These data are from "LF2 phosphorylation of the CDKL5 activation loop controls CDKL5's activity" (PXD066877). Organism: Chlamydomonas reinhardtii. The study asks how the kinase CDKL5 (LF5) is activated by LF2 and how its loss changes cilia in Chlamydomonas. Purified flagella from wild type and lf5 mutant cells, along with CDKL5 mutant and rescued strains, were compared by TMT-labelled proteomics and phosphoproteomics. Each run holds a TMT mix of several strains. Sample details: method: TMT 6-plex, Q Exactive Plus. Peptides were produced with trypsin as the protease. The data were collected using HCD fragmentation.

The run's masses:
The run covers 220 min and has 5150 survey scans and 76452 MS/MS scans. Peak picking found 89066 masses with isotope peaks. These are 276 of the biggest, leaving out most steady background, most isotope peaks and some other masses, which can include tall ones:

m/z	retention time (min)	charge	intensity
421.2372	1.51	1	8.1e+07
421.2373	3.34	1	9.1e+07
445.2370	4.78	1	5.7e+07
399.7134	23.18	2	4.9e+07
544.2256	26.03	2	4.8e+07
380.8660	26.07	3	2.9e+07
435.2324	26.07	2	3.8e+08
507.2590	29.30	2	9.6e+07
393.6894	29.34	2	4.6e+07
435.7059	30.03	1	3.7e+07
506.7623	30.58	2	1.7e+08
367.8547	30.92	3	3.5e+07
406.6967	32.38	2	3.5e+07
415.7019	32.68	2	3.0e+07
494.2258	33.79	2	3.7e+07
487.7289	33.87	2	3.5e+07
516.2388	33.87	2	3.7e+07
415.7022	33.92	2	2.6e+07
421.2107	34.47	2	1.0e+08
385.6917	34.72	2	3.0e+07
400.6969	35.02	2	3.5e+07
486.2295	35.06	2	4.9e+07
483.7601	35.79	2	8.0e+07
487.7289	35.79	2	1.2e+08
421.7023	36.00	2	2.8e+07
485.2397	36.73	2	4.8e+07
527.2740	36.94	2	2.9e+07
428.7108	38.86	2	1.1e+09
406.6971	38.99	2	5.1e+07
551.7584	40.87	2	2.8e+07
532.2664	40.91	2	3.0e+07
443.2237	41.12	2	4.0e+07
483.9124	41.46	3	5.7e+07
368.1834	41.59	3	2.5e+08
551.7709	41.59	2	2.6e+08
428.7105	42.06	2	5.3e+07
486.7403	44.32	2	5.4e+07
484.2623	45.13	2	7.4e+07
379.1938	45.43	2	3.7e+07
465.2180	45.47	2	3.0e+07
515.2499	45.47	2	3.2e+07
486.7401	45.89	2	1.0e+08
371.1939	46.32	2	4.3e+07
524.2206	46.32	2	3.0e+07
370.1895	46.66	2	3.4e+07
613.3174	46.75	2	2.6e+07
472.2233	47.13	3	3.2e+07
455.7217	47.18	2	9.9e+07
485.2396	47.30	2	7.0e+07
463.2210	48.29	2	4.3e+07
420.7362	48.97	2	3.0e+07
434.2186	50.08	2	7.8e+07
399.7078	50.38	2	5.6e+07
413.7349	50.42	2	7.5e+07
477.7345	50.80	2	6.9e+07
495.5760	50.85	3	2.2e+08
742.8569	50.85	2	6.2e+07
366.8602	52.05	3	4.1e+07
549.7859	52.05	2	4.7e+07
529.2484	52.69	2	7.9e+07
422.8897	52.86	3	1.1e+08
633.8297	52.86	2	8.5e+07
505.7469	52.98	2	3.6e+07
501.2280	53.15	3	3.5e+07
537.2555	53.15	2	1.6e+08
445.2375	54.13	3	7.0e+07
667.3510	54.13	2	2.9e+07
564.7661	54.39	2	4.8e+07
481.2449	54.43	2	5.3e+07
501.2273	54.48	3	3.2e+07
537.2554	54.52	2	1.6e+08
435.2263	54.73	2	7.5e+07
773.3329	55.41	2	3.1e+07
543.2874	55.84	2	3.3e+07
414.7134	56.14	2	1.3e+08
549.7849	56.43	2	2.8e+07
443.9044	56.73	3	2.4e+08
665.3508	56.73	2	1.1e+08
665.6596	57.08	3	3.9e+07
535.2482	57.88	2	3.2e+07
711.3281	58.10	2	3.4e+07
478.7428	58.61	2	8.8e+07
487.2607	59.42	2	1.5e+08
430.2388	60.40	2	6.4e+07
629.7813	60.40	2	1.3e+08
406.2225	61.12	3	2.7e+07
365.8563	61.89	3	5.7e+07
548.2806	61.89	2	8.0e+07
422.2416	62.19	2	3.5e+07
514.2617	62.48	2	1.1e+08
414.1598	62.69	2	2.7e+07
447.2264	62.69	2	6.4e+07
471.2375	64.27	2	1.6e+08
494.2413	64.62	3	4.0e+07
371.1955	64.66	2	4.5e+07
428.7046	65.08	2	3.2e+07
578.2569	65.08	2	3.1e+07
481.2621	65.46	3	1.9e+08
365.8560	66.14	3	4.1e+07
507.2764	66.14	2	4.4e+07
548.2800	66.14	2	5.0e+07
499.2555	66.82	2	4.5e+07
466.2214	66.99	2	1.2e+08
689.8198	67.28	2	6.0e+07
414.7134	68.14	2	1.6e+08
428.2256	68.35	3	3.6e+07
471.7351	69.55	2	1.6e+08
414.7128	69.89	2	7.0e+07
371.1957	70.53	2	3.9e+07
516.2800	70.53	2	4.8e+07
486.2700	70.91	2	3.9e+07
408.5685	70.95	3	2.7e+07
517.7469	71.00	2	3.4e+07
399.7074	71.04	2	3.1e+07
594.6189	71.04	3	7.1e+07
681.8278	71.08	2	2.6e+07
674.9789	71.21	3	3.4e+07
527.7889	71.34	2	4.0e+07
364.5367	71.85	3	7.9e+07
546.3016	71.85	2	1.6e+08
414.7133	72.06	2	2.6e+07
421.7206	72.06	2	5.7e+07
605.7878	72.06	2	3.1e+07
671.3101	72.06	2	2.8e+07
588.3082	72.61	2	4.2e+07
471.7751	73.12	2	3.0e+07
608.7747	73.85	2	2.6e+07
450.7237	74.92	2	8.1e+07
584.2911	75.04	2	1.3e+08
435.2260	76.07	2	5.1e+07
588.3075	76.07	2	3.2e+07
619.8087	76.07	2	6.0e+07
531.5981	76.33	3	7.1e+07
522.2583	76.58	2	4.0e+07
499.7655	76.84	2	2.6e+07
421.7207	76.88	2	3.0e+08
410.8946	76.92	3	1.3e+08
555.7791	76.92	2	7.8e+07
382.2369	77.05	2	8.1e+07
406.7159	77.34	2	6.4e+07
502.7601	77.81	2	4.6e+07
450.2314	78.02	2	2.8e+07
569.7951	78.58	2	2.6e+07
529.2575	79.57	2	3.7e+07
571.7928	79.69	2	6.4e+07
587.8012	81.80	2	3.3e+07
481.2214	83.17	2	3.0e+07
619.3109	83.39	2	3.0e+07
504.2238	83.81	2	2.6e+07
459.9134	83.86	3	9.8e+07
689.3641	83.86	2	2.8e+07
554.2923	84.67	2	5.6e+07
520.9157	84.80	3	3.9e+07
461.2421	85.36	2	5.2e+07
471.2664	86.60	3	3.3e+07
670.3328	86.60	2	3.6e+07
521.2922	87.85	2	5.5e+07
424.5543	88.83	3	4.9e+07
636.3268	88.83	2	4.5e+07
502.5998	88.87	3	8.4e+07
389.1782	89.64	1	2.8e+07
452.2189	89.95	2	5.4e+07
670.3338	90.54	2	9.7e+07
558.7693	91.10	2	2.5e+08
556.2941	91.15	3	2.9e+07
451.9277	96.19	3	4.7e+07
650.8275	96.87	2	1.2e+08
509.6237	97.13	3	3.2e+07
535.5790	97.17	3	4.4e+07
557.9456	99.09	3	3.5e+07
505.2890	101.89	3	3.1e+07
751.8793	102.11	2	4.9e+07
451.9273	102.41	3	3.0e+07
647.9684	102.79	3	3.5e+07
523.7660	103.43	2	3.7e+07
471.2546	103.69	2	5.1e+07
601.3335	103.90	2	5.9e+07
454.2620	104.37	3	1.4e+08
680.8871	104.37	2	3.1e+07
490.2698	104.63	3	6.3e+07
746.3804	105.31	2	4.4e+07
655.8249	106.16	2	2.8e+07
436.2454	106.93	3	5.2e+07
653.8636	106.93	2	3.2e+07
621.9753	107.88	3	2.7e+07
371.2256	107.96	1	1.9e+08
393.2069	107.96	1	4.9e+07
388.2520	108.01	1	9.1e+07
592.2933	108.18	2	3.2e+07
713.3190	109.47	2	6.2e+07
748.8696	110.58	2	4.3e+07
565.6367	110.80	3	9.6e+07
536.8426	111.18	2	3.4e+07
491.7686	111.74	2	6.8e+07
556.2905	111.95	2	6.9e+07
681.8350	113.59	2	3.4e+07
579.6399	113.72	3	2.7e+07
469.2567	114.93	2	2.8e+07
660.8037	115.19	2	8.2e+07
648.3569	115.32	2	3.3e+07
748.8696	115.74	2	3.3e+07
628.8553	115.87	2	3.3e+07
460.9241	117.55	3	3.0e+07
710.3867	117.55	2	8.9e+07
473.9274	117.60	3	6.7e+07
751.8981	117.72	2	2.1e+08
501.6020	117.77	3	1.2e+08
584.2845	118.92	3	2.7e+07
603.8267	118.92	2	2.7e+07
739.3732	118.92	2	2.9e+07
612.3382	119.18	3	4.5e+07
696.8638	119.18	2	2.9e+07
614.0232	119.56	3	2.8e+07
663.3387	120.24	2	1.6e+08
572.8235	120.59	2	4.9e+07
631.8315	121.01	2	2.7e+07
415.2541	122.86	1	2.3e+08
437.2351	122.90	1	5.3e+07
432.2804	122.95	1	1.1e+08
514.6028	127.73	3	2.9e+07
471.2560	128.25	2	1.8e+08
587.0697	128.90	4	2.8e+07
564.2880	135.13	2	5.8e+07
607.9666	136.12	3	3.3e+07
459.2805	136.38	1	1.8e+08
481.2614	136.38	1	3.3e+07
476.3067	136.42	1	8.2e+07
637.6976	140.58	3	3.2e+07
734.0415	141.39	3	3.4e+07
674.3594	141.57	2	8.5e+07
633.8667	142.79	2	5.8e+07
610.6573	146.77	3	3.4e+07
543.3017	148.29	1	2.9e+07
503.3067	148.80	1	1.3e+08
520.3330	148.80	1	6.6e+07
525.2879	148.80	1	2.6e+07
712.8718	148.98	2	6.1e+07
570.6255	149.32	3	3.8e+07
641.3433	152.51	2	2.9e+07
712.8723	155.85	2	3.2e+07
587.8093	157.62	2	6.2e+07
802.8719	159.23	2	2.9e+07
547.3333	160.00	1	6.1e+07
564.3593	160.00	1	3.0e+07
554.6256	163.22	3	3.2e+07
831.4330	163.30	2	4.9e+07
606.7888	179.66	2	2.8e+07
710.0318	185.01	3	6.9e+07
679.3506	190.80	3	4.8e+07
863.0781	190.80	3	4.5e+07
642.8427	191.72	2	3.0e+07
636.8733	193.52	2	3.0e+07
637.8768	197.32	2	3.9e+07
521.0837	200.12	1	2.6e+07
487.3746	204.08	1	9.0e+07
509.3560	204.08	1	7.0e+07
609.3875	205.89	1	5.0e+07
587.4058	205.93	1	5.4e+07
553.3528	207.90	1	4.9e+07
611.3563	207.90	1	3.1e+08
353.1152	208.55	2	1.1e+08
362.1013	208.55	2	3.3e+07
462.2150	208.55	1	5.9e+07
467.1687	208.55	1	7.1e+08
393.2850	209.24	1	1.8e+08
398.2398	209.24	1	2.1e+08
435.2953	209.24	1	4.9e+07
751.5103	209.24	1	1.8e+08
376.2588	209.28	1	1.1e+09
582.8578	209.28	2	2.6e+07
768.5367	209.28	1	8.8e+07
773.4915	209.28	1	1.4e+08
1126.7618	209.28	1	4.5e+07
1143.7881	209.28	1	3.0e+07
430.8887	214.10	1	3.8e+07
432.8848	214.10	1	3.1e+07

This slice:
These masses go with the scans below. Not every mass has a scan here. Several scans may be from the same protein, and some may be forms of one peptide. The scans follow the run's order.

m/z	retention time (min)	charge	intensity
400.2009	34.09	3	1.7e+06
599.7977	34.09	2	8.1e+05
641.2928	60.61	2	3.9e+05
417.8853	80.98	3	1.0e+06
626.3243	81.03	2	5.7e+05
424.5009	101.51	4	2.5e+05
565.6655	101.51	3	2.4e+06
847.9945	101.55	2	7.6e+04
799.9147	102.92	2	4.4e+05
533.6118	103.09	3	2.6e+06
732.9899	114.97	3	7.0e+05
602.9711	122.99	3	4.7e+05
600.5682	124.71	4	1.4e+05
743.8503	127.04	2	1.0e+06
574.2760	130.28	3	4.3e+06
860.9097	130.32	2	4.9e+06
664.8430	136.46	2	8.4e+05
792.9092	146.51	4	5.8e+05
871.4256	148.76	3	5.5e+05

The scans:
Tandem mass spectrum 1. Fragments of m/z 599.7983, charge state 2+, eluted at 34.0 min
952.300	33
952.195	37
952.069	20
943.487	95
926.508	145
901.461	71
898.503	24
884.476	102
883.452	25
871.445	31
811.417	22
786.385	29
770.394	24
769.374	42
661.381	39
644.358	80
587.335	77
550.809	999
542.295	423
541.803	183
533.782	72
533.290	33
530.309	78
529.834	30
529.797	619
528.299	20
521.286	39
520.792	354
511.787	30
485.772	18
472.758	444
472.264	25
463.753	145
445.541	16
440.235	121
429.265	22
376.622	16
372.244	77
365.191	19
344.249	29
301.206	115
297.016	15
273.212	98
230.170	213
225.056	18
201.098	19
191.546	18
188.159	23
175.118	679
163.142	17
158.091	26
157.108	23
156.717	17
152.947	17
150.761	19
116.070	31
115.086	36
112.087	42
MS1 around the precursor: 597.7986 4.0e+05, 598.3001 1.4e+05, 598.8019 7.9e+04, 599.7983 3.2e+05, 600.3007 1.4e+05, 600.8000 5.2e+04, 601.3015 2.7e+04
Fragment ions: 175.118: y1 +R; 301.206: b1 +(+229.16)-A; 372.244: b2 +A; 429.265: b3 +G; 530.309: b4 +T; 587.335: b5 +G; 644.358: b6 +G; 157.108: y1-H2O; 158.091: y1-NH3; 365.191: y8-H3PO4++; 770.394: b8-H3PO4; 926.508: b9-H3PO4; 463.753: b9-H3PO4++; 273.212: a1; 344.249: a2; 550.809: prec-H3PO4++; 112.087: imm R-NH3; 230.170: whole tag
Best hit: (+229.16)-AAGTGGS(+79.97)GRR (95%)
From: PPM-type phosphatase domain-containing protein (CHLRE_03g190000v5, A0A2K3DYA2)

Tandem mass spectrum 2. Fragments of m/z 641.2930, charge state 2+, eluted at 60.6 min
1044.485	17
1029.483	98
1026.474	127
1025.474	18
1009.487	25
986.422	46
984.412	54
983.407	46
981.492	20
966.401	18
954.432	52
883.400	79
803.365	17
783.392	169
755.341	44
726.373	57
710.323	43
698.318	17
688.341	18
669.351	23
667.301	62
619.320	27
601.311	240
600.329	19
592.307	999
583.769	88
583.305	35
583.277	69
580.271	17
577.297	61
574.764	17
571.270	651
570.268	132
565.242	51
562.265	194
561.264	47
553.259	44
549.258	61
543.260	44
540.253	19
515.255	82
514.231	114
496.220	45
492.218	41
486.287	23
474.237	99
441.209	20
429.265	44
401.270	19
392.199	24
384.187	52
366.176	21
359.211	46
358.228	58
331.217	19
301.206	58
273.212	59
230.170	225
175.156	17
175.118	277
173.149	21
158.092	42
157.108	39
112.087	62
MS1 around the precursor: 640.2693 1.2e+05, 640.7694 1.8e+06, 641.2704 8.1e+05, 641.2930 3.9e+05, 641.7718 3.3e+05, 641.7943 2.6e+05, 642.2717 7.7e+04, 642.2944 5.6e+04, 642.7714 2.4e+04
Fragment ions: 175.118: y1 +R; 515.255: y5; 301.206: b1 +(+229.16)-A; 358.228: b2 +G; 429.265: b3 +A; 486.287: b4 +G; 600.329: b6 +GG; 157.108: y1-H2O; 158.092: y1-NH3; 384.187: y3-NH3; 441.209: y4-NH3; 698.318: y8-H3PO4; 755.341: y9-H3PO4; 883.400: y11-H3PO4; 669.351: b7-H3PO4; 726.373: b8-H3PO4; 783.392: b9-H3PO4; 1009.487: b11-H3PO4; 273.212: a1; 401.270: a3; 592.307: prec-H3PO4++; 112.087: imm R-NH3; 230.170: whole tag
Best hit: (+229.16)-AGAGGGS(+79.97)GGPER (99%)
From: Uncharacterized protein (CHLRE_16g683100v5, A0A2K3CUX6)

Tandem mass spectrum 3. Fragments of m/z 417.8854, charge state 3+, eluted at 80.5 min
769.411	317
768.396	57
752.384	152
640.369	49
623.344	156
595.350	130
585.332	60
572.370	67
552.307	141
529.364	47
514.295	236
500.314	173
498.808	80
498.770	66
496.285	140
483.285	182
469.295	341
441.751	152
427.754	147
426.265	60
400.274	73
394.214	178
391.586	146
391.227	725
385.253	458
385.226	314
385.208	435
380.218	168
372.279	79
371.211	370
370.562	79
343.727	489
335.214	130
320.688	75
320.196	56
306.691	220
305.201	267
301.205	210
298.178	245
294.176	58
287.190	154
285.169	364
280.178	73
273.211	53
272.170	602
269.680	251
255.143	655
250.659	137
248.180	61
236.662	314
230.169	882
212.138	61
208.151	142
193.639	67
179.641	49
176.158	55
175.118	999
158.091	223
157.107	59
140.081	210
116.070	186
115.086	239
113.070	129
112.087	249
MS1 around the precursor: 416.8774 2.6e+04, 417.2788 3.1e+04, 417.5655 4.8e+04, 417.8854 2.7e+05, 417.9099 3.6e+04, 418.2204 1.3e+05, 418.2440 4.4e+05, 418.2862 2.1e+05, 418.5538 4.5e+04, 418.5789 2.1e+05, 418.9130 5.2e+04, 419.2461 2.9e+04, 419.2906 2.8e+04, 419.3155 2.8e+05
Fragment ions: 175.118: y1 +R; 272.170: y2 +P; 385.253: y3 +L; 514.295: y4 +E; 585.332: y5 +A; 193.639: b1++ +(+229.16)-R; 500.314: b3 +GG; 250.659: b3++; 157.107: y1-H2O; 158.091: y1-NH3; 255.143: y2-NH3; 496.285: y4-H2O; 768.396: y8-H3PO4; 426.265: b2-NH3; 483.285: b3-NH3; 285.169: b4-H3PO4++; 640.369: b5-H3PO4; 320.688: b5-H3PO4++; 769.411: b6-H3PO4; 385.208: b6-H3PO4++; 441.751: b7-H3PO4++; 385.226: prec-H3PO4+++; 112.087: imm R-NH3; 230.169: whole tag
Best hit: (+229.16)-RGGS(+79.97)AELPR (99%)
From: PPM-type phosphatase domain-containing protein (CHLRE_03g190000v5, A0A2K3DYA2)

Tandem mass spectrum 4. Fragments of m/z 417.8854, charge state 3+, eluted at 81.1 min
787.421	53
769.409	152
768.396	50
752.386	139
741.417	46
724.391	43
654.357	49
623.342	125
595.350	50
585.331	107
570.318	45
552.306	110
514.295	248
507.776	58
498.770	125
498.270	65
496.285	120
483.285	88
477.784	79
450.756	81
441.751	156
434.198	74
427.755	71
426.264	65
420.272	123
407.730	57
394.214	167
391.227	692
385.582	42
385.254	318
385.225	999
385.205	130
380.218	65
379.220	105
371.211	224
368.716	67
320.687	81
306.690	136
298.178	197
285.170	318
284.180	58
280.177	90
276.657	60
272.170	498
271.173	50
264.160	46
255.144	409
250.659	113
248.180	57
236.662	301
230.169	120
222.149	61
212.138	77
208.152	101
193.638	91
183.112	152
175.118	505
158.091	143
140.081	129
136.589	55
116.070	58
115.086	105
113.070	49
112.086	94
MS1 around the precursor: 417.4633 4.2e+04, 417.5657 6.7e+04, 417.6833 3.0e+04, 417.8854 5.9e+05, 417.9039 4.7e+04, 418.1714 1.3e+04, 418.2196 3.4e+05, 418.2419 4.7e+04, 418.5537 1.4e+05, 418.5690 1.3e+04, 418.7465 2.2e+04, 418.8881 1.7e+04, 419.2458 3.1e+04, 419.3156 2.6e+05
Same precursor as scan 3. Recurring here: that scan's b1++, b3++, y1, y2, y3, y4 and y5.
Fragment ions: 175.118: y1 +R; 272.170: y2 +P; 136.589: y2++; 385.254: y3 +L; 514.295: y4 +E; 585.331: y5 +A; 193.638: b1++ +(+229.16)-R; 222.149: b2++ +G; 250.659: b3++ +G; 434.198: b6++ +S(+79.97)AE; 158.091: y1-NH3; 255.144: y2-NH3; 496.285: y4-H2O; 654.357: y6-H3PO4; 768.396: y8-H3PO4; 426.264: b2-NH3; 483.285: b3-NH3; 285.170: b4-H3PO4++; 320.687: b5-H3PO4++; 769.409: b6-H3PO4; 385.205: b6-H3PO4++; 441.751: b7-H3PO4++; 385.225: prec-H3PO4+++; 112.086: imm R-NH3; 230.169: whole tag
Best hit: (+229.16)-RGGS(+79.97)AELPR (99%)
From: PPM-type phosphatase domain-containing protein (CHLRE_03g190000v5, A0A2K3DYA2)

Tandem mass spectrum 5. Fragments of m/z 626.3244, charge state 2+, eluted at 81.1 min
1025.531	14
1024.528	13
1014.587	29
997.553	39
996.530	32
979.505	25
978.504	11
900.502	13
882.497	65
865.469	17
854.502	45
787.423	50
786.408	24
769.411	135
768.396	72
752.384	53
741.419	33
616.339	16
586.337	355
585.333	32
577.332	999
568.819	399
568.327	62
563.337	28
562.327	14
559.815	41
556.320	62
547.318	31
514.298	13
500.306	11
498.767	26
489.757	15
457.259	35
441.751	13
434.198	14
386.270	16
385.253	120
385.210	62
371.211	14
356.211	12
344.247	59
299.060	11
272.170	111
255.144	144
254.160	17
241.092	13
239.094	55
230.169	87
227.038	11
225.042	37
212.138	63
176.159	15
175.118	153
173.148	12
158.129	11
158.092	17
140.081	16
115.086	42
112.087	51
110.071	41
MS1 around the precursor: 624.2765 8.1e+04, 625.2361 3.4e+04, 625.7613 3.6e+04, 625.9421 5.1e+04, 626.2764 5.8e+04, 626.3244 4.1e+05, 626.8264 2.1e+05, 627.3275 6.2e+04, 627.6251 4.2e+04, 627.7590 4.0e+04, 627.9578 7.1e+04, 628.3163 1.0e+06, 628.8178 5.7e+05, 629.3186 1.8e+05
The same neutral mass as scan 3, at another charge. The peaks in common include scan 3's y1, y2, y3, y4 and y5.
Fragment ions: 175.118: y1 +R; 272.170: y2 +P; 385.253: y3 +L; 514.298: y4 +E; 585.333: y5 +A; 386.270: b1 +(+229.16)-R; 434.198: b6++; 158.092: y1-NH3; 254.160: y2-H2O; 255.144: y2-NH3; 768.396: y8-H3PO4; 769.411: b6-H3PO4; 385.210: b6-H3PO4++; 882.497: b7-H3PO4; 441.751: b7-H3PO4++; 577.332: prec-H3PO4++; 112.087: imm R-NH3; 230.169: whole tag
Best hit: (+229.16)-RGGS(+79.97)AELPR (99%)
From: PPM-type phosphatase domain-containing protein (CHLRE_03g190000v5, A0A2K3DYA2)

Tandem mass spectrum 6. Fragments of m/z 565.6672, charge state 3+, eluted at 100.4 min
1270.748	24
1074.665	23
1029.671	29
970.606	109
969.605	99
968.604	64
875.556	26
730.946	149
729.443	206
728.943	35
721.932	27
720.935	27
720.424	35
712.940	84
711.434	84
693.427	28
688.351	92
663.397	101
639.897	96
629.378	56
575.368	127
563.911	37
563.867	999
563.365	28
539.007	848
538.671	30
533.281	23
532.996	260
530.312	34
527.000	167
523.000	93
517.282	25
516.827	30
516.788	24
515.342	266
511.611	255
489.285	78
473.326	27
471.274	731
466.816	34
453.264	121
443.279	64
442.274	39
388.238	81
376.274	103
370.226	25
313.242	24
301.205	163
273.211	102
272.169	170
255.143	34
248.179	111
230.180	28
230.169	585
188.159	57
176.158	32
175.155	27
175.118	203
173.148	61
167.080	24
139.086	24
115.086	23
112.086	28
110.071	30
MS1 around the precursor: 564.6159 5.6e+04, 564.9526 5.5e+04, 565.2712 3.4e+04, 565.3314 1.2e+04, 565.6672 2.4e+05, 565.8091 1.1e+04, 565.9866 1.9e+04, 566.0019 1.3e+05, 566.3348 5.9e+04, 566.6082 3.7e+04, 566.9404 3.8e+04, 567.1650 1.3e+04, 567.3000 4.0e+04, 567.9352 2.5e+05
Fragment ions: 376.274: y1 +K(+229.16); 575.368: y4 +GAA; 466.816: y5++ +K(+229.16); 1029.671: y6 +P; 515.342: y6++; 563.867: y7++ +P; 301.205: b1 +(+229.16)-A; 388.238: b2 +S; 370.226: b2-H2O; 471.274: b3-H3PO4; 273.211: a1; 230.169: whole tag
Best hit: (+229.16)-AST(+79.97)PPK(+229.16)GAAK(+229.16) (98%)
From: Uncharacterized protein (CHLRE_01g025400v5, A0A2K3E6E5)

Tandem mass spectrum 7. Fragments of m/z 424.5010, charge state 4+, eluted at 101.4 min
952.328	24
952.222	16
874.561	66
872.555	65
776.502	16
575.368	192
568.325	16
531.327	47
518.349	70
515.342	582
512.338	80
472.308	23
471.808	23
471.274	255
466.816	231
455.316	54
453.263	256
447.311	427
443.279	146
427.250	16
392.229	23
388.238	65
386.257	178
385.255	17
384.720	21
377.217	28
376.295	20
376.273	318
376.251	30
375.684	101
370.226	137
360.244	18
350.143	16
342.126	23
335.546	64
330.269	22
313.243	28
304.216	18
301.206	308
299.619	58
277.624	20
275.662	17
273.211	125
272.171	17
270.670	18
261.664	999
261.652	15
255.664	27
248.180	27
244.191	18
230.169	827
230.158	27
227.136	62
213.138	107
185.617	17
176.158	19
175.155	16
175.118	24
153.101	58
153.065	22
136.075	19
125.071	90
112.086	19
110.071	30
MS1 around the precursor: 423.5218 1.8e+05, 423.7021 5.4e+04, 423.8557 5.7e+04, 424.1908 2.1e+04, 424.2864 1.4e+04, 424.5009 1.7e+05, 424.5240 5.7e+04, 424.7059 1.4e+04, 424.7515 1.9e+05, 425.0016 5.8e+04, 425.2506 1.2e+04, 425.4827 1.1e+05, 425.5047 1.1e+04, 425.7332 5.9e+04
The same neutral mass as scan 6, at another charge. Shared peaks include scan 6's b1, b2, y1, y4, y5++ and y6++.
Fragment ions: 376.273: y1 +K(+229.16); 447.311: y2 +A; 518.349: y3 +A; 575.368: y4 +G; 466.816: y5++ +K(+229.16); 515.342: y6++ +P; 376.251: y7+++ +P; 301.206: b1 +(+229.16)-A; 388.238: b2 +S; 370.226: b2-H2O; 471.274: b3-H3PO4; 568.325: b4-H3PO4; 273.211: a1; 360.244: a2; 455.316: int. PK(+229.16); 512.338: int. PK(+229.16)G; 230.169: whole tag
Best hit: (+229.16)-AST(+79.97)PPK(+229.16)GAAK(+229.16) (90%); or (+229.16)-AS(+79.97)TPPK(+229.16)GAAK(+229.16) (10%)
From: Uncharacterized protein (CHLRE_01g025400v5, A0A2K3E6E5)

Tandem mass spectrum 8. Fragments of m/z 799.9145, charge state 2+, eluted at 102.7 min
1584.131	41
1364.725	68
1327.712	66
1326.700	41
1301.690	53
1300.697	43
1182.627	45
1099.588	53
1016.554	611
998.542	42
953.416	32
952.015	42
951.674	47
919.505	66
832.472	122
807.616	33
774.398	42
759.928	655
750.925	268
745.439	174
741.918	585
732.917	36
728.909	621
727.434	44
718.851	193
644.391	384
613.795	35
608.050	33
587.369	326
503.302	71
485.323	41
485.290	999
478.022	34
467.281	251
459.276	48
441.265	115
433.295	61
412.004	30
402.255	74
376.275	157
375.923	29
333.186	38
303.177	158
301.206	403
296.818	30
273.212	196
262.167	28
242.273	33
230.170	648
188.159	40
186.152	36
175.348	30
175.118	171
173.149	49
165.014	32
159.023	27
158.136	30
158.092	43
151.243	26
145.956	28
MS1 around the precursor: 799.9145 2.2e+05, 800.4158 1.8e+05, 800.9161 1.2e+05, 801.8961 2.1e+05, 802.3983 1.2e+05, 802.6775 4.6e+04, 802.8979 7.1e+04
Fragment ions: 376.275: y1 +K(+229.16); 433.295: y2 +G; 587.369: y4 +PG; 644.391: y5 +G; 745.439: y6 +T; 832.472: y7 +S; 919.505: y8 +S; 1016.554: y9 +P; 301.206: b1 +(+229.16)-A; 402.255: b2 +T; 727.434: y6-H2O; 998.542: y9-H2O; 1099.588: y10-H3PO4; 485.290: b3-H3PO4; 273.212: a1; 750.925: prec-H3PO4++; 230.170: whole tag
Best hit: (+229.16)-ATT(+79.97)PSSTGPGGK(+229.16) (98%)
From: Uncharacterized protein (CHLRE_16g683100v5, A0A2K3CUX6)

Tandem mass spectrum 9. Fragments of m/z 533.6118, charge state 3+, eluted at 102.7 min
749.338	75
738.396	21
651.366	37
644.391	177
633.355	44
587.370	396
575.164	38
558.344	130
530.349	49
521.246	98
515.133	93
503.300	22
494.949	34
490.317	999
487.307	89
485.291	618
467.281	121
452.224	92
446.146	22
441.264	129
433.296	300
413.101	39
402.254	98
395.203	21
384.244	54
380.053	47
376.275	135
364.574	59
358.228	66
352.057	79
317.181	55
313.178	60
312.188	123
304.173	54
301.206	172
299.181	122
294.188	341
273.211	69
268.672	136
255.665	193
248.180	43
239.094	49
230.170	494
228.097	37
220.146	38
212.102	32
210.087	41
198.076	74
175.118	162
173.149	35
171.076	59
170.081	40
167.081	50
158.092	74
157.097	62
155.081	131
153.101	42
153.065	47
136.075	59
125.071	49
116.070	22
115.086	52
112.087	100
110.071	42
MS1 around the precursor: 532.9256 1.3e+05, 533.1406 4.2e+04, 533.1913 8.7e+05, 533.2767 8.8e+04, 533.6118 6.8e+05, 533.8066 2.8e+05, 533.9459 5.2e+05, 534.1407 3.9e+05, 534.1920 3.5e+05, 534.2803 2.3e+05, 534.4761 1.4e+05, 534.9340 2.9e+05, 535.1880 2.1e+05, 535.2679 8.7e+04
The same neutral mass as scan 8, in a different charge state and at about the same time. Shared peaks include scan 8's b1, b2, y1, y2, y4 and y5.
Fragment ions: 376.275: y1 +K(+229.16); 433.296: y2 +G; 490.317: y3 +G; 587.370: y4 +P; 294.188: y4++; 644.391: y5 +G; 301.206: b1 +(+229.16)-A; 402.254: b2 +T; 384.244: b2-H2O; 485.291: b3-H3PO4; 749.338: b5-H2O; 273.211: a1; 155.081: int. GP; 212.102: int. GPG; 230.170: whole tag
Best hit: (+229.16)-ATT(+79.97)PSSTGPGGK(+229.16) (55%); or (+229.16)-ATTPS(+79.97)STGPGGK(+229.16) (25%); or (+229.16)-ATTPSS(+79.97)TGPGGK(+229.16) (15%)
From: Uncharacterized protein (CHLRE_16g683100v5, A0A2K3CUX6)

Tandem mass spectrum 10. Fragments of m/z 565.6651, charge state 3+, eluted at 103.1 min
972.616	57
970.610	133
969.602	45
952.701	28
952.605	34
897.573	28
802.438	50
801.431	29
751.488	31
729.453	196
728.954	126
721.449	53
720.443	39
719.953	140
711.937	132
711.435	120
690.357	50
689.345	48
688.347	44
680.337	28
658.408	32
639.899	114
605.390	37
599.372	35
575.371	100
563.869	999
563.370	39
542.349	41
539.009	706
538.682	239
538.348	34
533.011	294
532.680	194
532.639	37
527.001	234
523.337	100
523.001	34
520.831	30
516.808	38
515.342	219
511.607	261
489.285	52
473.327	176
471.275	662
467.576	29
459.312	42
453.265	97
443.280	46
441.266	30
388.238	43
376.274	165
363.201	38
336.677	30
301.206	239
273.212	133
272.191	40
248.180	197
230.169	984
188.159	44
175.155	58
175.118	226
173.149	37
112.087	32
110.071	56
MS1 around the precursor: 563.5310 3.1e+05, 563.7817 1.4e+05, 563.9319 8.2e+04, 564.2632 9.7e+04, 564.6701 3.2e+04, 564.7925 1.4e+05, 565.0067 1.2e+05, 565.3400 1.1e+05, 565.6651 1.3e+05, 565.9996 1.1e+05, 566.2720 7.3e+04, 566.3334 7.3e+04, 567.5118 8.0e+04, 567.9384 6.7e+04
Same neutral mass as scan 7, in a different charge state, but 2 min later. Recurring here: scan 7's b1, b2, y1, y4 and y6++.
Fragment ions: 376.274: y1 +K(+229.16); 575.371: y4 +GAA; 515.342: y6++ +PK(+229.16); 563.869: y7++ +P; 301.206: b1 +(+229.16)-A; 388.238: b2 +S; 605.390: y8-H3PO4++; 471.275: b3-H3PO4; 273.212: a1; 230.169: whole tag
Best hit: (+229.16)-AST(+79.97)PPK(+229.16)GAAK(+229.16) (99%)
From: Uncharacterized protein (CHLRE_01g025400v5, A0A2K3E6E5)

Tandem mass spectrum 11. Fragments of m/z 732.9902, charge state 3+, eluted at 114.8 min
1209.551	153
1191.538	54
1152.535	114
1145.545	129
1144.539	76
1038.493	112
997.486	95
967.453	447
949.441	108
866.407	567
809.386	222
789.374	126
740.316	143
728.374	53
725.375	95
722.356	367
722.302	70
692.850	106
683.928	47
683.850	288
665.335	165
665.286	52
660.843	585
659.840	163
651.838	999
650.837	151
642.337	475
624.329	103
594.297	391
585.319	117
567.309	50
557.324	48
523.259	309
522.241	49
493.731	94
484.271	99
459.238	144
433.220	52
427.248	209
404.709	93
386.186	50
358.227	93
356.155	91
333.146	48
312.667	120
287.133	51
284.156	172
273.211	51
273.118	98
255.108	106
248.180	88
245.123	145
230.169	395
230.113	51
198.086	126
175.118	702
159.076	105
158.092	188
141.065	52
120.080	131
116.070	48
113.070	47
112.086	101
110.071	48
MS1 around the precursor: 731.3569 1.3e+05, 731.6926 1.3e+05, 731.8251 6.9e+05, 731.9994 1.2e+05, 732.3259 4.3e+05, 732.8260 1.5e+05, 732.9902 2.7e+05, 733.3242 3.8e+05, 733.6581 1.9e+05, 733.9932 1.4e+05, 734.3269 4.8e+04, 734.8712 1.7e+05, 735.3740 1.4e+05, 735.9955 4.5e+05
Fragment ions: 175.118: y1 +R; 523.259: y5; 594.297: y6 +A; 665.335: y7 +A; 722.356: y8 +G; 809.386: y9 +S; 866.407: y10 +G; 967.453: y11 +T; 1038.493: y12 +A; 1152.535: y14 +GG; 1209.551: y15 +G; 358.227: b2 +(+229.16)-AG; 740.316: b6; 158.092: y1-NH3; 245.123: y2-NH3; 949.441: y11-H2O; 1191.538: y15-H2O; 427.248: b3-H3PO4; 484.271: b4-H3PO4; 585.319: b5-H3PO4; 665.286: b5-H2O; 642.337: b6-H3PO4; 722.302: b6-H2O; 789.374: b7-H3PO4; 273.211: a1; 141.065: int. GT-H2O; 159.076: int. GT; 230.113: int. GAT; 273.118: int. TGGG; 287.133: int. GGAT; 112.086: imm R-NH3; 120.080: imm F; 230.169: whole tag
Best hit: (+229.16)-AGS(+79.97)GTGM(+15.99)TGGGATGSGAAGGFSR (98%)
From: Uncharacterized protein (CHLRE_16g683100v5, A0A2K3CUX6)

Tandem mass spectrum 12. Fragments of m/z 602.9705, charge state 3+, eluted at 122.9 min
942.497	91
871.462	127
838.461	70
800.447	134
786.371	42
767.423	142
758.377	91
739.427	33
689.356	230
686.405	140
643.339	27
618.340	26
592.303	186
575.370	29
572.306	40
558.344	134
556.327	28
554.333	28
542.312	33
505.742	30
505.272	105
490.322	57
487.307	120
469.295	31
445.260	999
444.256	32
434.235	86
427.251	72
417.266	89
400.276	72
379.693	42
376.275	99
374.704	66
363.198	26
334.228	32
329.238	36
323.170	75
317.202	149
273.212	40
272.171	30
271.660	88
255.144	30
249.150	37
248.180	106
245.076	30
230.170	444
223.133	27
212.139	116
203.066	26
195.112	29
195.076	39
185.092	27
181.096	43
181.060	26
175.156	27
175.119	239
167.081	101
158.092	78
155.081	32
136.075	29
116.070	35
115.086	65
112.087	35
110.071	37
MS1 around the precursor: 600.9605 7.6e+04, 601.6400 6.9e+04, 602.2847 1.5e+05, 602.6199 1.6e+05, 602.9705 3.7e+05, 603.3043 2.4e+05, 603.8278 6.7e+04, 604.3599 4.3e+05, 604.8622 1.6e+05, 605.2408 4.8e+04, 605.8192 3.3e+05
Fragment ions: 175.119: y1 +R; 363.198: y3 +ST; 434.235: y4 +A; 505.272: y5 +A; 592.303: y6 +S; 689.356: y7 +P; 317.202: b1 +(+229.16)-S; 445.260: b2 +Q; 542.312: b3 +P; 767.423: b5 +PQ; 838.461: b6 +A; 158.092: y1-NH3; 758.377: y8-H3PO4; 379.693: y8-H3PO4++; 871.462: y9-H3PO4; 942.497: y10-H3PO4; 427.251: b2-H2O; 417.266: a2; 739.427: a5; 167.081: int. PS-H2O; 185.092: int. PS; 195.112: int. PP; 323.170: int. QPP; 112.087: imm R-NH3; 230.170: whole tag
Best hit: (+229.16)-SQPPQALS(+79.97)PSAASTR (99%)
From: Beta-lactamase-related domain-containing protein (CHLRE_13g568250v5, A0A2K3CZG8)

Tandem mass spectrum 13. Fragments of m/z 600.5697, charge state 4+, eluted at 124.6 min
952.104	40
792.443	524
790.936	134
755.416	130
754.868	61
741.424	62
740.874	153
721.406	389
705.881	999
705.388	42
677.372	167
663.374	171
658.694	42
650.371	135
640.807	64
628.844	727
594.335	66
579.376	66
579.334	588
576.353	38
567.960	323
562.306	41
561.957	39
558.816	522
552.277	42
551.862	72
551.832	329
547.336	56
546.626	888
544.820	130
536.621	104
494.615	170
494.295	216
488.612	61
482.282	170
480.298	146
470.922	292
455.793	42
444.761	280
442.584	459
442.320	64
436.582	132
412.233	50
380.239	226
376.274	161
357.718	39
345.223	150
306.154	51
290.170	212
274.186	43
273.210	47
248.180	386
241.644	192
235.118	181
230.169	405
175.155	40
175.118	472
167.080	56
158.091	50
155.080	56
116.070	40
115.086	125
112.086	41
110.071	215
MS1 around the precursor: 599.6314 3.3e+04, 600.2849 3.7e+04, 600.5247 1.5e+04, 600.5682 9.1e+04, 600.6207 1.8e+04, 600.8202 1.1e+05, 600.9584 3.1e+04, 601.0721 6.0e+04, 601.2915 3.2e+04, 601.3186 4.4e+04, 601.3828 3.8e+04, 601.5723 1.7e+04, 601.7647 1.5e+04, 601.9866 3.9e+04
Fragment ions: 175.118: y1 +R; 274.186: y2 +V; 345.223: y3 +A; 482.282: y4 +H; 241.644: y4++; 579.334: y5 +P; 290.170: y5++; 650.371: y6 +A; 721.406: y7 +A; 792.443: y8 +A; 380.239: b3++ +(+229.16)-GK(+229.16)D; 444.761: b4++ +E; 494.295: b5++ +V; 558.816: b6++ +E; 594.335: b7++ +A; 754.868: b10++ +S(+79.97)PG; 158.091: y1-NH3; 562.306: y5-NH3; 628.844: b8-H3PO4++; 677.372: b9-H3PO4++; 705.881: b10-H3PO4++; 755.416: b11-H3PO4++; 790.936: b12-H3PO4++; 155.080: int. PG; 235.118: int. PH; 306.154: int. APH; 110.071: imm H; 112.086: imm R-NH3; 230.169: whole tag
Best hit: (+229.16)-GK(+229.16)DEVEAS(+79.97)PGVAAAPHAVR (99%)
From: Uncharacterized protein (CHLRE_01g025400v5, A0A2K3E6E5)

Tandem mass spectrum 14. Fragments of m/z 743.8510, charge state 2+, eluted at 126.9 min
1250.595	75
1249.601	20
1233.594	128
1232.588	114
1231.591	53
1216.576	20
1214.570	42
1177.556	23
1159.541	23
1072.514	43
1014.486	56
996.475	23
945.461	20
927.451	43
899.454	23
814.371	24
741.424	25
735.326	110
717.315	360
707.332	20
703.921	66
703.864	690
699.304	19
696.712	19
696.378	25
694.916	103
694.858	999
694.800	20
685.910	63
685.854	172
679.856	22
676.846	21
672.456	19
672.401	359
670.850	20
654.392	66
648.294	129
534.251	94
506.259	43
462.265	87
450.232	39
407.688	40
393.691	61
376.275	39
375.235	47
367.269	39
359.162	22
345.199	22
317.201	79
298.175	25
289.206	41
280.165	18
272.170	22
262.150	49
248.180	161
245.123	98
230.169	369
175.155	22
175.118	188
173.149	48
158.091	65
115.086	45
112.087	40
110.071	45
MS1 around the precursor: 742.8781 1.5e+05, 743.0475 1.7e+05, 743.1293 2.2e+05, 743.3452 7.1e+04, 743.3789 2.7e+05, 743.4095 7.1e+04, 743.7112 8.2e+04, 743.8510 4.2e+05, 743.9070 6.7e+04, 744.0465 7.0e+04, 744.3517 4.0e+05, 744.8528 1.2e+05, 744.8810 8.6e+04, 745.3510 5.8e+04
Fragment ions: 175.118: y1 +R; 262.150: y2 +S; 375.235: y3 +L; 462.265: y4 +S; 672.401: y6 +PI; 317.201: b1 +(+229.16)-S; 534.251: b3 +GC(+57.02); 648.294: b4 +N; 158.091: y1-NH3; 245.123: y2-NH3; 654.392: y6-H2O; 741.424: y7-H3PO4; 1072.514: y10-H3PO4; 717.315: b5-H3PO4; 814.371: b6-H3PO4; 927.451: b7-H3PO4; 1014.486: b8-H3PO4; 289.206: a1; 506.259: a3; 694.858: prec-H3PO4++; 735.326: prec-NH3++; 280.165: int. PIS-H2O; 298.175: int. PIS; 112.087: imm R-NH3; 230.169: whole tag
Best hit: (+229.16)-SGC(+57.02)NS(+79.97)PISLSR (99%)
From: Uncharacterized protein (CHLRE_16g683100v5, A0A2K3CUX6)

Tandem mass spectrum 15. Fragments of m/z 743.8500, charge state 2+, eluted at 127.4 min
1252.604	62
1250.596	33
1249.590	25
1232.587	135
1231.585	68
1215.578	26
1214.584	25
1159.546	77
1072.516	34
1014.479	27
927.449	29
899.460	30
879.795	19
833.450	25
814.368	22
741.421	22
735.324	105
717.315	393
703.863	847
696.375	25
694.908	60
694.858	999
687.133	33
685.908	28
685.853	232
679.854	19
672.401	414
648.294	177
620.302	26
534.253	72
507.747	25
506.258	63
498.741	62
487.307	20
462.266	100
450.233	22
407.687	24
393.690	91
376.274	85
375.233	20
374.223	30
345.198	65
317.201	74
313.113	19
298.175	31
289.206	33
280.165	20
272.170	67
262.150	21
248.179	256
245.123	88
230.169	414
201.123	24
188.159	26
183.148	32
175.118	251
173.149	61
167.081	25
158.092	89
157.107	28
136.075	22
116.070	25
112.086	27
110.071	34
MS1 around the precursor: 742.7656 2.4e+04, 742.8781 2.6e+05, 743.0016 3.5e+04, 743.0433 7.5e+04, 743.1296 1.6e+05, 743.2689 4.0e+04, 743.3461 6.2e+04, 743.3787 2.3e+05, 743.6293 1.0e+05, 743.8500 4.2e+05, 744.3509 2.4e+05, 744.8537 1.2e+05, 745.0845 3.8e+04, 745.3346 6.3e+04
The same precursor as scan 14. The peaks in common include scan 14's b1, b3, b4, y1, y2, y3, y4 and y6.
Fragment ions: 175.118: y1 +R; 262.150: y2 +S; 375.233: y3 +L; 462.266: y4 +S; 672.401: y6 +PI; 317.201: b1 +(+229.16)-S; 374.223: b2 +G; 534.253: b3 +C(+57.02); 648.294: b4 +N; 157.107: y1-H2O; 158.092: y1-NH3; 245.123: y2-NH3; 741.421: y7-H3PO4; 1072.516: y10-H3PO4; 717.315: b5-H3PO4; 814.368: b6-H3PO4; 927.449: b7-H3PO4; 1014.479: b8-H3PO4; 289.206: a1; 506.258: a3; 620.302: a4; 694.858: prec-H3PO4++; 201.123: int. IS; 280.165: int. PIS-H2O; 298.175: int. PIS; 112.086: imm R-NH3; 230.169: whole tag
Best hit: (+229.16)-SGC(+57.02)NS(+79.97)PISLSR (99%)
From: Uncharacterized protein (CHLRE_16g683100v5, A0A2K3CUX6)

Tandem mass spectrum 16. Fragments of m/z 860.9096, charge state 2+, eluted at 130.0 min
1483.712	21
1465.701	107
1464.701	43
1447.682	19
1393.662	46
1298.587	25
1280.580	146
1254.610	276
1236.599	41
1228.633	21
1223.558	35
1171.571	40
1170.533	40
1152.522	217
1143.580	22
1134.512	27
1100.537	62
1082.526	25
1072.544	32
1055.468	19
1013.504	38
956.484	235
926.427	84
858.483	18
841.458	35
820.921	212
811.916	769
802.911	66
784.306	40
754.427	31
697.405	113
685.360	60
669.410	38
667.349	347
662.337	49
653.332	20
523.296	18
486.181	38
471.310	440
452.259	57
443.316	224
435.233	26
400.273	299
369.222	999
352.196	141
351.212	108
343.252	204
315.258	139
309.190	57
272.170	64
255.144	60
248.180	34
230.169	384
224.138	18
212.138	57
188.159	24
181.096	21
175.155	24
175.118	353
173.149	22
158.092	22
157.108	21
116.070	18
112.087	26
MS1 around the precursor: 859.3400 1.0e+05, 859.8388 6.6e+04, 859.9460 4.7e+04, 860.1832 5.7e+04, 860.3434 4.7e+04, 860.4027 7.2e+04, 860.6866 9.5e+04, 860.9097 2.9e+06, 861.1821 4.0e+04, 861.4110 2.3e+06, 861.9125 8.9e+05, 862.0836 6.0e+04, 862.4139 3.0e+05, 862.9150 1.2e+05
Fragment ions: 175.118: y1 +R; 272.170: y2 +P; 369.222: y3 +P; 343.252: b1 +(+229.16)-L; 400.273: b2 +G; 471.310: b3 +A; 697.405: b5 +PE; 754.427: b6 +G; 841.458: b7 +S; 956.484: b8 +D; 1013.504: b9 +G; 1100.537: b10 +S; 1171.571: b11 +A; 157.108: y1-H2O; 158.092: y1-NH3; 255.144: y2-NH3; 351.212: y3-H2O; 352.196: y3-NH3; 452.259: y4-H3PO4; 523.296: y5-H3PO4; 667.349: y7-H3PO4; 926.427: y10-H3PO4; 1055.468: y11-H3PO4; 1152.522: y12-H3PO4; 1223.558: y13-H3PO4; 1280.580: y14-H3PO4; 1082.526: b10-H2O; 1254.610: b12-H3PO4; 315.258: a1; 443.316: a3; 669.410: a5; 1072.544: a10; 1143.580: a11; 811.916: prec-H3PO4++; 486.181: int. PEGSD; 112.087: imm R-NH3; 230.169: whole tag
Best hit: (+229.16)-LGAPEGSDGSAT(+79.97)PPR (99%)
From: Uncharacterized protein (CHLRE_01g025400v5, A0A2K3E6E5)

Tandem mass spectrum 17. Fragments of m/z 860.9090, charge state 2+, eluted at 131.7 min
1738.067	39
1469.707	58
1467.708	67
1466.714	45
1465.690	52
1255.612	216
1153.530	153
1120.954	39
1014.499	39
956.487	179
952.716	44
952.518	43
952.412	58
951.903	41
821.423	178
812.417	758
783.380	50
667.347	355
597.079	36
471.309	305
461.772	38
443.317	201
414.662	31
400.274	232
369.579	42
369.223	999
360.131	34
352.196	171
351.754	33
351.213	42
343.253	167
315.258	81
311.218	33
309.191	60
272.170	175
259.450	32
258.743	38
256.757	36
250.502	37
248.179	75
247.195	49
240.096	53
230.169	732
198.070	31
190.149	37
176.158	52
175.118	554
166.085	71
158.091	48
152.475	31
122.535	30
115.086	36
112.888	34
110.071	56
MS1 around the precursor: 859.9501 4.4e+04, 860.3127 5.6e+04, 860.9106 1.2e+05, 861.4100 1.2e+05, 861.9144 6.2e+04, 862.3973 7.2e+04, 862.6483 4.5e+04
The same precursor as scan 16, but 2 min later. The peaks in common include that scan's b1, b2, b3, b8, y1, y2 and y3.
Fragment ions: 175.118: y1 +R; 272.170: y2 +P; 369.223: y3 +P; 343.253: b1 +(+229.16)-L; 400.274: b2 +G; 471.309: b3 +A; 956.487: b8; 158.091: y1-NH3; 351.213: y3-H2O; 352.196: y3-NH3; 667.347: y7-H3PO4; 315.258: a1; 443.317: a3; 230.169: whole tag
Best hit: (+229.16)-LGAPEGSDGSAT(+79.97)PPR (65%); or (+229.16)-LGAPEGSDGS(+79.97)ATPPR (35%)
From: Uncharacterized protein (CHLRE_01g025400v5, A0A2K3E6E5)

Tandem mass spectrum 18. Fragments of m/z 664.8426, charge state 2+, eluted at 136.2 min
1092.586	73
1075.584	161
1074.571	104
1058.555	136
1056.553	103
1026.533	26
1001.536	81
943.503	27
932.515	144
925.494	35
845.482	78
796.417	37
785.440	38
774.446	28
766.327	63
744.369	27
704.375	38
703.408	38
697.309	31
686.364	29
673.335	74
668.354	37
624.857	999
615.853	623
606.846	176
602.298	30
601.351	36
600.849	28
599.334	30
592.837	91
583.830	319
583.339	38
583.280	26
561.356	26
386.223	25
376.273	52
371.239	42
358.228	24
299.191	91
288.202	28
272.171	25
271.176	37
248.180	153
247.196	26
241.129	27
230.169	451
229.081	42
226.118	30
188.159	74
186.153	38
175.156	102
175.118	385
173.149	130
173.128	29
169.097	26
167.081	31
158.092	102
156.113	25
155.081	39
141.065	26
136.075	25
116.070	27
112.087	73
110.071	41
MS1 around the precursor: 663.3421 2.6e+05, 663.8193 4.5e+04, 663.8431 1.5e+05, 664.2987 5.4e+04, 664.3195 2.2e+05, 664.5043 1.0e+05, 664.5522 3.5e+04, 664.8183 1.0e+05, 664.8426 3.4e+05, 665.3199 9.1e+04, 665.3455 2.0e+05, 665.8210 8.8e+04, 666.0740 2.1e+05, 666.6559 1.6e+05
Fragment ions: 175.118: y1 +R; 288.202: y2 +I; 703.408: y7; 774.446: y8 +A; 845.482: y9 +A; 932.515: y10 +S; 697.309: b5; 158.092: y1-NH3; 271.176: y2-NH3; 386.223: b2-H3PO4; 599.334: b5-H3PO4; 686.364: b6-H3PO4; 766.327: b6-H2O; 785.440: b7-H3PO4; 943.503: b9-H3PO4; 615.853: prec-H3PO4++; 112.087: imm R-NH3; 230.169: whole tag
Best hit: (+229.16)-S(+79.97)SAAASVASIR (99%)
From: Uncharacterized protein (CHLRE_16g683100v5, A0A2K3CUX6)

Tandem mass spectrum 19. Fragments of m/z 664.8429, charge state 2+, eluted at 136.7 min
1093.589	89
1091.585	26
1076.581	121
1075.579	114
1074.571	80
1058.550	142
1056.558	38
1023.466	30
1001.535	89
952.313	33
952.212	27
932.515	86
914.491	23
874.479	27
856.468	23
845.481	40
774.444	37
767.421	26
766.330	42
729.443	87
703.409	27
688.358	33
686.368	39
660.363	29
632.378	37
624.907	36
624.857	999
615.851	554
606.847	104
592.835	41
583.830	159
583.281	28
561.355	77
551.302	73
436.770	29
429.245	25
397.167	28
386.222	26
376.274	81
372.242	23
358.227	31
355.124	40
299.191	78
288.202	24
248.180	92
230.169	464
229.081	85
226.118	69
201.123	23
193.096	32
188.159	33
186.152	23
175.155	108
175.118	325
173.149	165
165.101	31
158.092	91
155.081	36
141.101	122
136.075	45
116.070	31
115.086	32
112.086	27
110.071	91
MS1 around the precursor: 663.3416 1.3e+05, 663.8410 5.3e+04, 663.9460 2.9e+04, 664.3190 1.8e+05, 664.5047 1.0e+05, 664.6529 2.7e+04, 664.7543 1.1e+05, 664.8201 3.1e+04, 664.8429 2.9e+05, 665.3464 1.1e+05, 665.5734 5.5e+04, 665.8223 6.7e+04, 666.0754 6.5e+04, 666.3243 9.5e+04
The same precursor as scan 18. Recurring here: that scan's y1, y2, y7, y8, y9 and y10.
Fragment ions: 175.118: y1 +R; 288.202: y2 +I; 703.409: y7; 774.444: y8 +A; 845.481: y9 +A; 932.515: y10 +S; 397.167: b1 +(+229.16)-S(+79.97); 158.092: y1-NH3; 429.245: y4-NH3; 386.222: b2-H3PO4; 686.368: b6-H3PO4; 766.330: b6-H2O; 856.468: b8-H3PO4; 1023.466: b9-H2O; 615.851: prec-H3PO4++; 112.086: imm R-NH3; 230.169: whole tag
Best hit: (+229.16)-S(+79.97)SAAASVASIR (99%)
From: Uncharacterized protein (CHLRE_16g683100v5, A0A2K3CUX6)

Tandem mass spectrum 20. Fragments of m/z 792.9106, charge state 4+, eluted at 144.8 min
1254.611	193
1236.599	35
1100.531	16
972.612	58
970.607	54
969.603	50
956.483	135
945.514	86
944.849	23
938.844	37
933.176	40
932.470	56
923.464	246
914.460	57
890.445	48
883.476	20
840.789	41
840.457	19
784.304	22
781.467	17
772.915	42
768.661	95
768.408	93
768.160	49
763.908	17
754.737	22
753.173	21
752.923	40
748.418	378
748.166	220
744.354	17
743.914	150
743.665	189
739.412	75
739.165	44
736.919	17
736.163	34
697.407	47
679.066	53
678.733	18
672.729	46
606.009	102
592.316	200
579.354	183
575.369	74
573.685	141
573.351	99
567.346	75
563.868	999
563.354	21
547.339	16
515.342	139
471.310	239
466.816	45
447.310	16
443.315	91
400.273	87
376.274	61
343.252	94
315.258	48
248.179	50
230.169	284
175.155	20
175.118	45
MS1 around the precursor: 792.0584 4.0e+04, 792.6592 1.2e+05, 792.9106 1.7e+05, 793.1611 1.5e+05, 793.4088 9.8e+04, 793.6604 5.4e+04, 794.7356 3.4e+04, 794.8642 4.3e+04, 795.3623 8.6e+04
Fragment ions: 376.274: y1 +K(+229.16); 447.310: y2 +A; 575.369: y4 +GA; 466.816: y5++ +K(+229.16); 515.342: y6++ +P; 563.868: y7++ +P; 606.009: y13+++; 343.252: b1 +(+229.16)-L; 400.273: b2 +G; 471.310: b3 +A; 697.407: b5 +PE; 956.483: b8 +GSD; 1100.531: b10 +GS; 1254.611: b12-H3PO4; 315.258: a1; 443.315: a3; 768.160: prec-H3PO4++++; 230.169: whole tag; 768.408: prec-H3PO4++++ 13C; 768.661: prec-H3PO4++++ 13C2
Best hit: (+229.16)-LGAPEGSDGSAT(+79.97)PPRAST(+79.97)PPK(+229.16)GAAK(+229.16) picked at isotope +1 (65%); or (+229.16)-LGAPEGSDGSAT(+79.97)PPRAS(+79.97)TPPK(+229.16)GAAK(+229.16) picked at isotope +1 (15%); or (+229.16)-LGAPEGSDGSATPPRAS(+79.97)T(+79.97)PPK(+229.16)GAAK(+229.16) picked at isotope +1 (10%)
From: Uncharacterized protein (CHLRE_01g025400v5, A0A2K3E6E5)

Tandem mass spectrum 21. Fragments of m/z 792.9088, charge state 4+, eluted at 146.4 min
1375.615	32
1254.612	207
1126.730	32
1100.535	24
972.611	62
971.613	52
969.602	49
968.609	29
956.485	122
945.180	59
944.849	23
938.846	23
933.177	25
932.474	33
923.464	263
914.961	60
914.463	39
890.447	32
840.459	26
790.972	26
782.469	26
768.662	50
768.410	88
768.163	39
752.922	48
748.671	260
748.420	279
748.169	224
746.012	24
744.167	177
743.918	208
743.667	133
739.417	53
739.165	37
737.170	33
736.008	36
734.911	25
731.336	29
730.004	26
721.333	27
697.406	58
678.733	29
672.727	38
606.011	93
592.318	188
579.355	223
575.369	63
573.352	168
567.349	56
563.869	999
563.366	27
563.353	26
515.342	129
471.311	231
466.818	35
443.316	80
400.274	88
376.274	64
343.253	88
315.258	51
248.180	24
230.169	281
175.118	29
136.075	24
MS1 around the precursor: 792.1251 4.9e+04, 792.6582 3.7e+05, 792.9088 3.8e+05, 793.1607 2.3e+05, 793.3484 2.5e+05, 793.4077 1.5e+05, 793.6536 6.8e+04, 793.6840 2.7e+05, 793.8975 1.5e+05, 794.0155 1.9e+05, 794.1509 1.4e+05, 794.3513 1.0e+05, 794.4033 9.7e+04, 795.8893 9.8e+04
Fragment ions: 376.274: y1 +K(+229.16); 575.369: y4 +GAA; 466.818: y5++ +K(+229.16); 515.342: y6++ +P; 1126.730: y7 +P; 563.869: y7++; 606.011: y13+++; 343.253: b1 +(+229.16)-L; 400.274: b2 +G; 471.311: b3 +A; 697.406: b5 +PE; 956.485: b8 +GSD; 1100.535: b10 +GS; 1254.612: b12-H3PO4; 315.258: a1; 443.316: a3; 768.163: prec-H3PO4++++; 230.169: whole tag; 768.410: prec-H3PO4++++ 13C; 768.662: prec-H3PO4++++ 13C2
Best hit: (+229.16)-LGAPEGSDGSAT(+79.97)PPRAST(+79.97)PPK(+229.16)GAAK(+229.16) picked at isotope +1 (75%); or (+229.16)-LGAPEGSDGSAT(+79.97)PPRAS(+79.97)TPPK(+229.16)GAAK(+229.16) picked at isotope +1 (15%); or (+229.16)-LGAPEGSDGSATPPRAS(+79.97)T(+79.97)PPK(+229.16)GAAK(+229.16) picked at isotope +1 (5%)
From: Uncharacterized protein (CHLRE_01g025400v5, A0A2K3E6E5)

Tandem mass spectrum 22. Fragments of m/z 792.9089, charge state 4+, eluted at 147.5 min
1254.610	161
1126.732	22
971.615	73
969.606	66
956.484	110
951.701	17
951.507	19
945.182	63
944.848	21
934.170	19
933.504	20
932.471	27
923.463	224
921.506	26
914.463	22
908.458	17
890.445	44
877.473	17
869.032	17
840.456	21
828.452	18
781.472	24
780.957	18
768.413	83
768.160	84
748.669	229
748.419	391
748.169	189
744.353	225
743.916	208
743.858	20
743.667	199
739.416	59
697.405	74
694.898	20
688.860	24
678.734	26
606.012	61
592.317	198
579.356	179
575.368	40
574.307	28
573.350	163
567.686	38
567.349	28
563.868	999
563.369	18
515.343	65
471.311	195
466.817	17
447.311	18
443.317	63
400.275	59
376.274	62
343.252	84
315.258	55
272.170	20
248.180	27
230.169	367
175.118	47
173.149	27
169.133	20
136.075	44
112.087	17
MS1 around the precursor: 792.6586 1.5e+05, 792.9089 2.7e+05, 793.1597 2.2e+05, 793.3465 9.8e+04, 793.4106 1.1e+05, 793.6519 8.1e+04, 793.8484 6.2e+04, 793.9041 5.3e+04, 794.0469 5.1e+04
Fragment ions: 376.274: y1 +K(+229.16); 447.311: y2 +A; 575.368: y4 +GA; 466.817: y5++ +K(+229.16); 515.343: y6++ +P; 1126.732: y7 +P; 563.868: y7++; 606.012: y13+++; 343.252: b1 +(+229.16)-L; 400.275: b2 +G; 471.311: b3 +A; 697.405: b5 +PE; 956.484: b8 +GSD; 1254.610: b12-H3PO4; 315.258: a1; 443.317: a3; 768.160: prec-H3PO4++++; 112.087: imm R-NH3; 230.169: whole tag; 768.413: prec-H3PO4++++ 13C
Best hit: (+229.16)-LGAPEGSDGSAT(+79.97)PPRAST(+79.97)PPK(+229.16)GAAK(+229.16) picked at isotope +1 (50%); or (+229.16)-LGAPEGSDGS(+79.97)ATPPRAST(+79.97)PPK(+229.16)GAAK(+229.16) picked at isotope +1 (20%); or (+229.16)-LGAPEGSDGSAT(+79.97)PPRAS(+79.97)TPPK(+229.16)GAAK(+229.16) picked at isotope +1 (10%); or (+229.16)-LGAPEGSDGSATPPRAS(+79.97)T(+79.97)PPK(+229.16)GAAK(+229.16) picked at isotope +1 (5%)
From: Uncharacterized protein (CHLRE_01g025400v5, A0A2K3E6E5)

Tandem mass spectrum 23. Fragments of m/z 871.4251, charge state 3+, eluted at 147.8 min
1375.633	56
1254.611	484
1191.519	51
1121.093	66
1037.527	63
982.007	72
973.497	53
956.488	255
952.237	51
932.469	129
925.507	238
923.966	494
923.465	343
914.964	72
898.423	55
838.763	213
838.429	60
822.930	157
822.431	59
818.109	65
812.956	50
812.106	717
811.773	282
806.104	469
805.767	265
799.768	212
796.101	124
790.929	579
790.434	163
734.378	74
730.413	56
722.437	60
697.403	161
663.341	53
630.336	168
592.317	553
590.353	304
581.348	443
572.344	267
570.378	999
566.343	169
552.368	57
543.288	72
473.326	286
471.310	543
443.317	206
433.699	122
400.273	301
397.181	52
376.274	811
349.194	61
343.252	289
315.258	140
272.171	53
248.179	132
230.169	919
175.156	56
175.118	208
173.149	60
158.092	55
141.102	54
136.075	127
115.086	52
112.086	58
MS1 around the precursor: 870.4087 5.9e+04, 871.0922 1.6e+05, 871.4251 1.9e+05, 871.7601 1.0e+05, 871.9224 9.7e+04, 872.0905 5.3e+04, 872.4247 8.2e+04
Fragment ions: 376.274: y1 +K(+229.16); 473.326: y2 +P; 570.378: y3 +P; 838.429: y5 +ST(+79.97); 630.336: y9++; 343.252: b1 +(+229.16)-L; 400.273: b2 +G; 471.310: b3 +A; 697.403: b5 +PE; 956.488: b8 +GSD; 552.368: y3-H2O; 581.348: y9-H3PO4++; 1254.611: b12-H3PO4; 315.258: a1; 443.317: a3; 112.086: imm R-NH3; 230.169: whole tag
Best hit: (+229.16)-LGAPEGSDGSAT(+79.97)PPRAST(+79.97)PPK(+229.16) picked at isotope +1 (45%); or (+229.16)-LGAPEGSDGS(+79.97)ATPPRAST(+79.97)PPK(+229.16) picked at isotope +1 (25%); or (+229.16)-LGAPEGSDGSAT(+79.97)PPRAS(+79.97)TPPK(+229.16) picked at isotope +1 (10%); or (+229.16)-LGAPEGS(+79.97)DGSATPPRAST(+79.97)PPK(+229.16) picked at isotope +1 (10%)
From: Uncharacterized protein (CHLRE_01g025400v5, A0A2K3E6E5)

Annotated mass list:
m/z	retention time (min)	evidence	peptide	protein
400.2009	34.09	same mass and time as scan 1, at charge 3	(+229.16)-AAGTGGS(+79.97)GRR	PPM-type phosphatase domain-containing protein (A0A2K3DYA2)
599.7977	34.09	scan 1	(+229.16)-AAGTGGS(+79.97)GRR	PPM-type phosphatase domain-containing protein (A0A2K3DYA2)
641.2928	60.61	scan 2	(+229.16)-AGAGGGS(+79.97)GGPER	Uncharacterized protein (A0A2K3CUX6)
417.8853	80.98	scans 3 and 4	(+229.16)-RGGS(+79.97)AELPR	PPM-type phosphatase domain-containing protein (A0A2K3DYA2)
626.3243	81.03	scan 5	(+229.16)-RGGS(+79.97)AELPR	PPM-type phosphatase domain-containing protein (A0A2K3DYA2)
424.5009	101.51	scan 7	(+229.16)-AST(+79.97)PPK(+229.16)GAAK(+229.16) (site uncertain)	Uncharacterized protein (A0A2K3E6E5)
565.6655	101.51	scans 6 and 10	(+229.16)-AST(+79.97)PPK(+229.16)GAAK(+229.16)	Uncharacterized protein (A0A2K3E6E5)
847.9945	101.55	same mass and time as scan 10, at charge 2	(+229.16)-AST(+79.97)PPK(+229.16)GAAK(+229.16)	Uncharacterized protein (A0A2K3E6E5)
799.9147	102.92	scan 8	(+229.16)-ATT(+79.97)PSSTGPGGK(+229.16)	Uncharacterized protein (A0A2K3CUX6)
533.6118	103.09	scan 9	(+229.16)-ATT(+79.97)PSSTGPGGK(+229.16) (site uncertain)	Uncharacterized protein (A0A2K3CUX6)
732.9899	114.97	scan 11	(+229.16)-AGS(+79.97)GTGM(+15.99)TGGGATGSGAAGGFSR	Uncharacterized protein (A0A2K3CUX6)
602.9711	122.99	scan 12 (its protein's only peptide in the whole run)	(+229.16)-SQPPQALS(+79.97)PSAASTR	Beta-lactamase-related domain-containing protein (A0A2K3CZG8) (rests on one peptide)
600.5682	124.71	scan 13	(+229.16)-GK(+229.16)DEVEAS(+79.97)PGVAAAPHAVR	Uncharacterized protein (A0A2K3E6E5)
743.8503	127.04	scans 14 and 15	(+229.16)-SGC(+57.02)NS(+79.97)PISLSR	Uncharacterized protein (A0A2K3CUX6)
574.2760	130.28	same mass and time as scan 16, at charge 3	(+229.16)-LGAPEGSDGSAT(+79.97)PPR	Uncharacterized protein (A0A2K3E6E5)
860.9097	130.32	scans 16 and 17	(+229.16)-LGAPEGSDGSAT(+79.97)PPR	Uncharacterized protein (A0A2K3E6E5)
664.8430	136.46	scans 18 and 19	(+229.16)-S(+79.97)SAAASVASIR	Uncharacterized protein (A0A2K3CUX6)
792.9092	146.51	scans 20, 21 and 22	(+229.16)-LGAPEGSDGSAT(+79.97)PPRAST(+79.97)PPK(+229.16)GAAK(+229.16) picked at isotope +1 (site uncertain)	Uncharacterized protein (A0A2K3E6E5)
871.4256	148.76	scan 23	(+229.16)-LGAPEGSDGSAT(+79.97)PPRAST(+79.97)PPK(+229.16) picked at isotope +1 (site uncertain)	Uncharacterized protein (A0A2K3E6E5)

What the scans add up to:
- Scans 1, 3, 4 and 5: 2 peptides of PPM-type phosphatase domain-containing protein (CHLRE_03g190000v5, A0A2K3DYA2). These scans cover residues 336-344 and 361-370 of its 790 residues.
- Scans 2, 8, 9, 11, 14, 15, 18 and 19: 5 peptides of Uncharacterized protein (CHLRE_16g683100v5, A0A2K3CUX6). These scans cover residues 168-179, 878-888, 946-956, 972-983 and 998-1020 of its 1026 residues.
- Scans 6, 7, 10, 13, 16, 17, 20, 21, 22 and 23: 5 peptides of Uncharacterized protein (CHLRE_01g025400v5, A0A2K3E6E5). These scans cover residues 3203-3227 and 3230-3248 of its 4929 residues.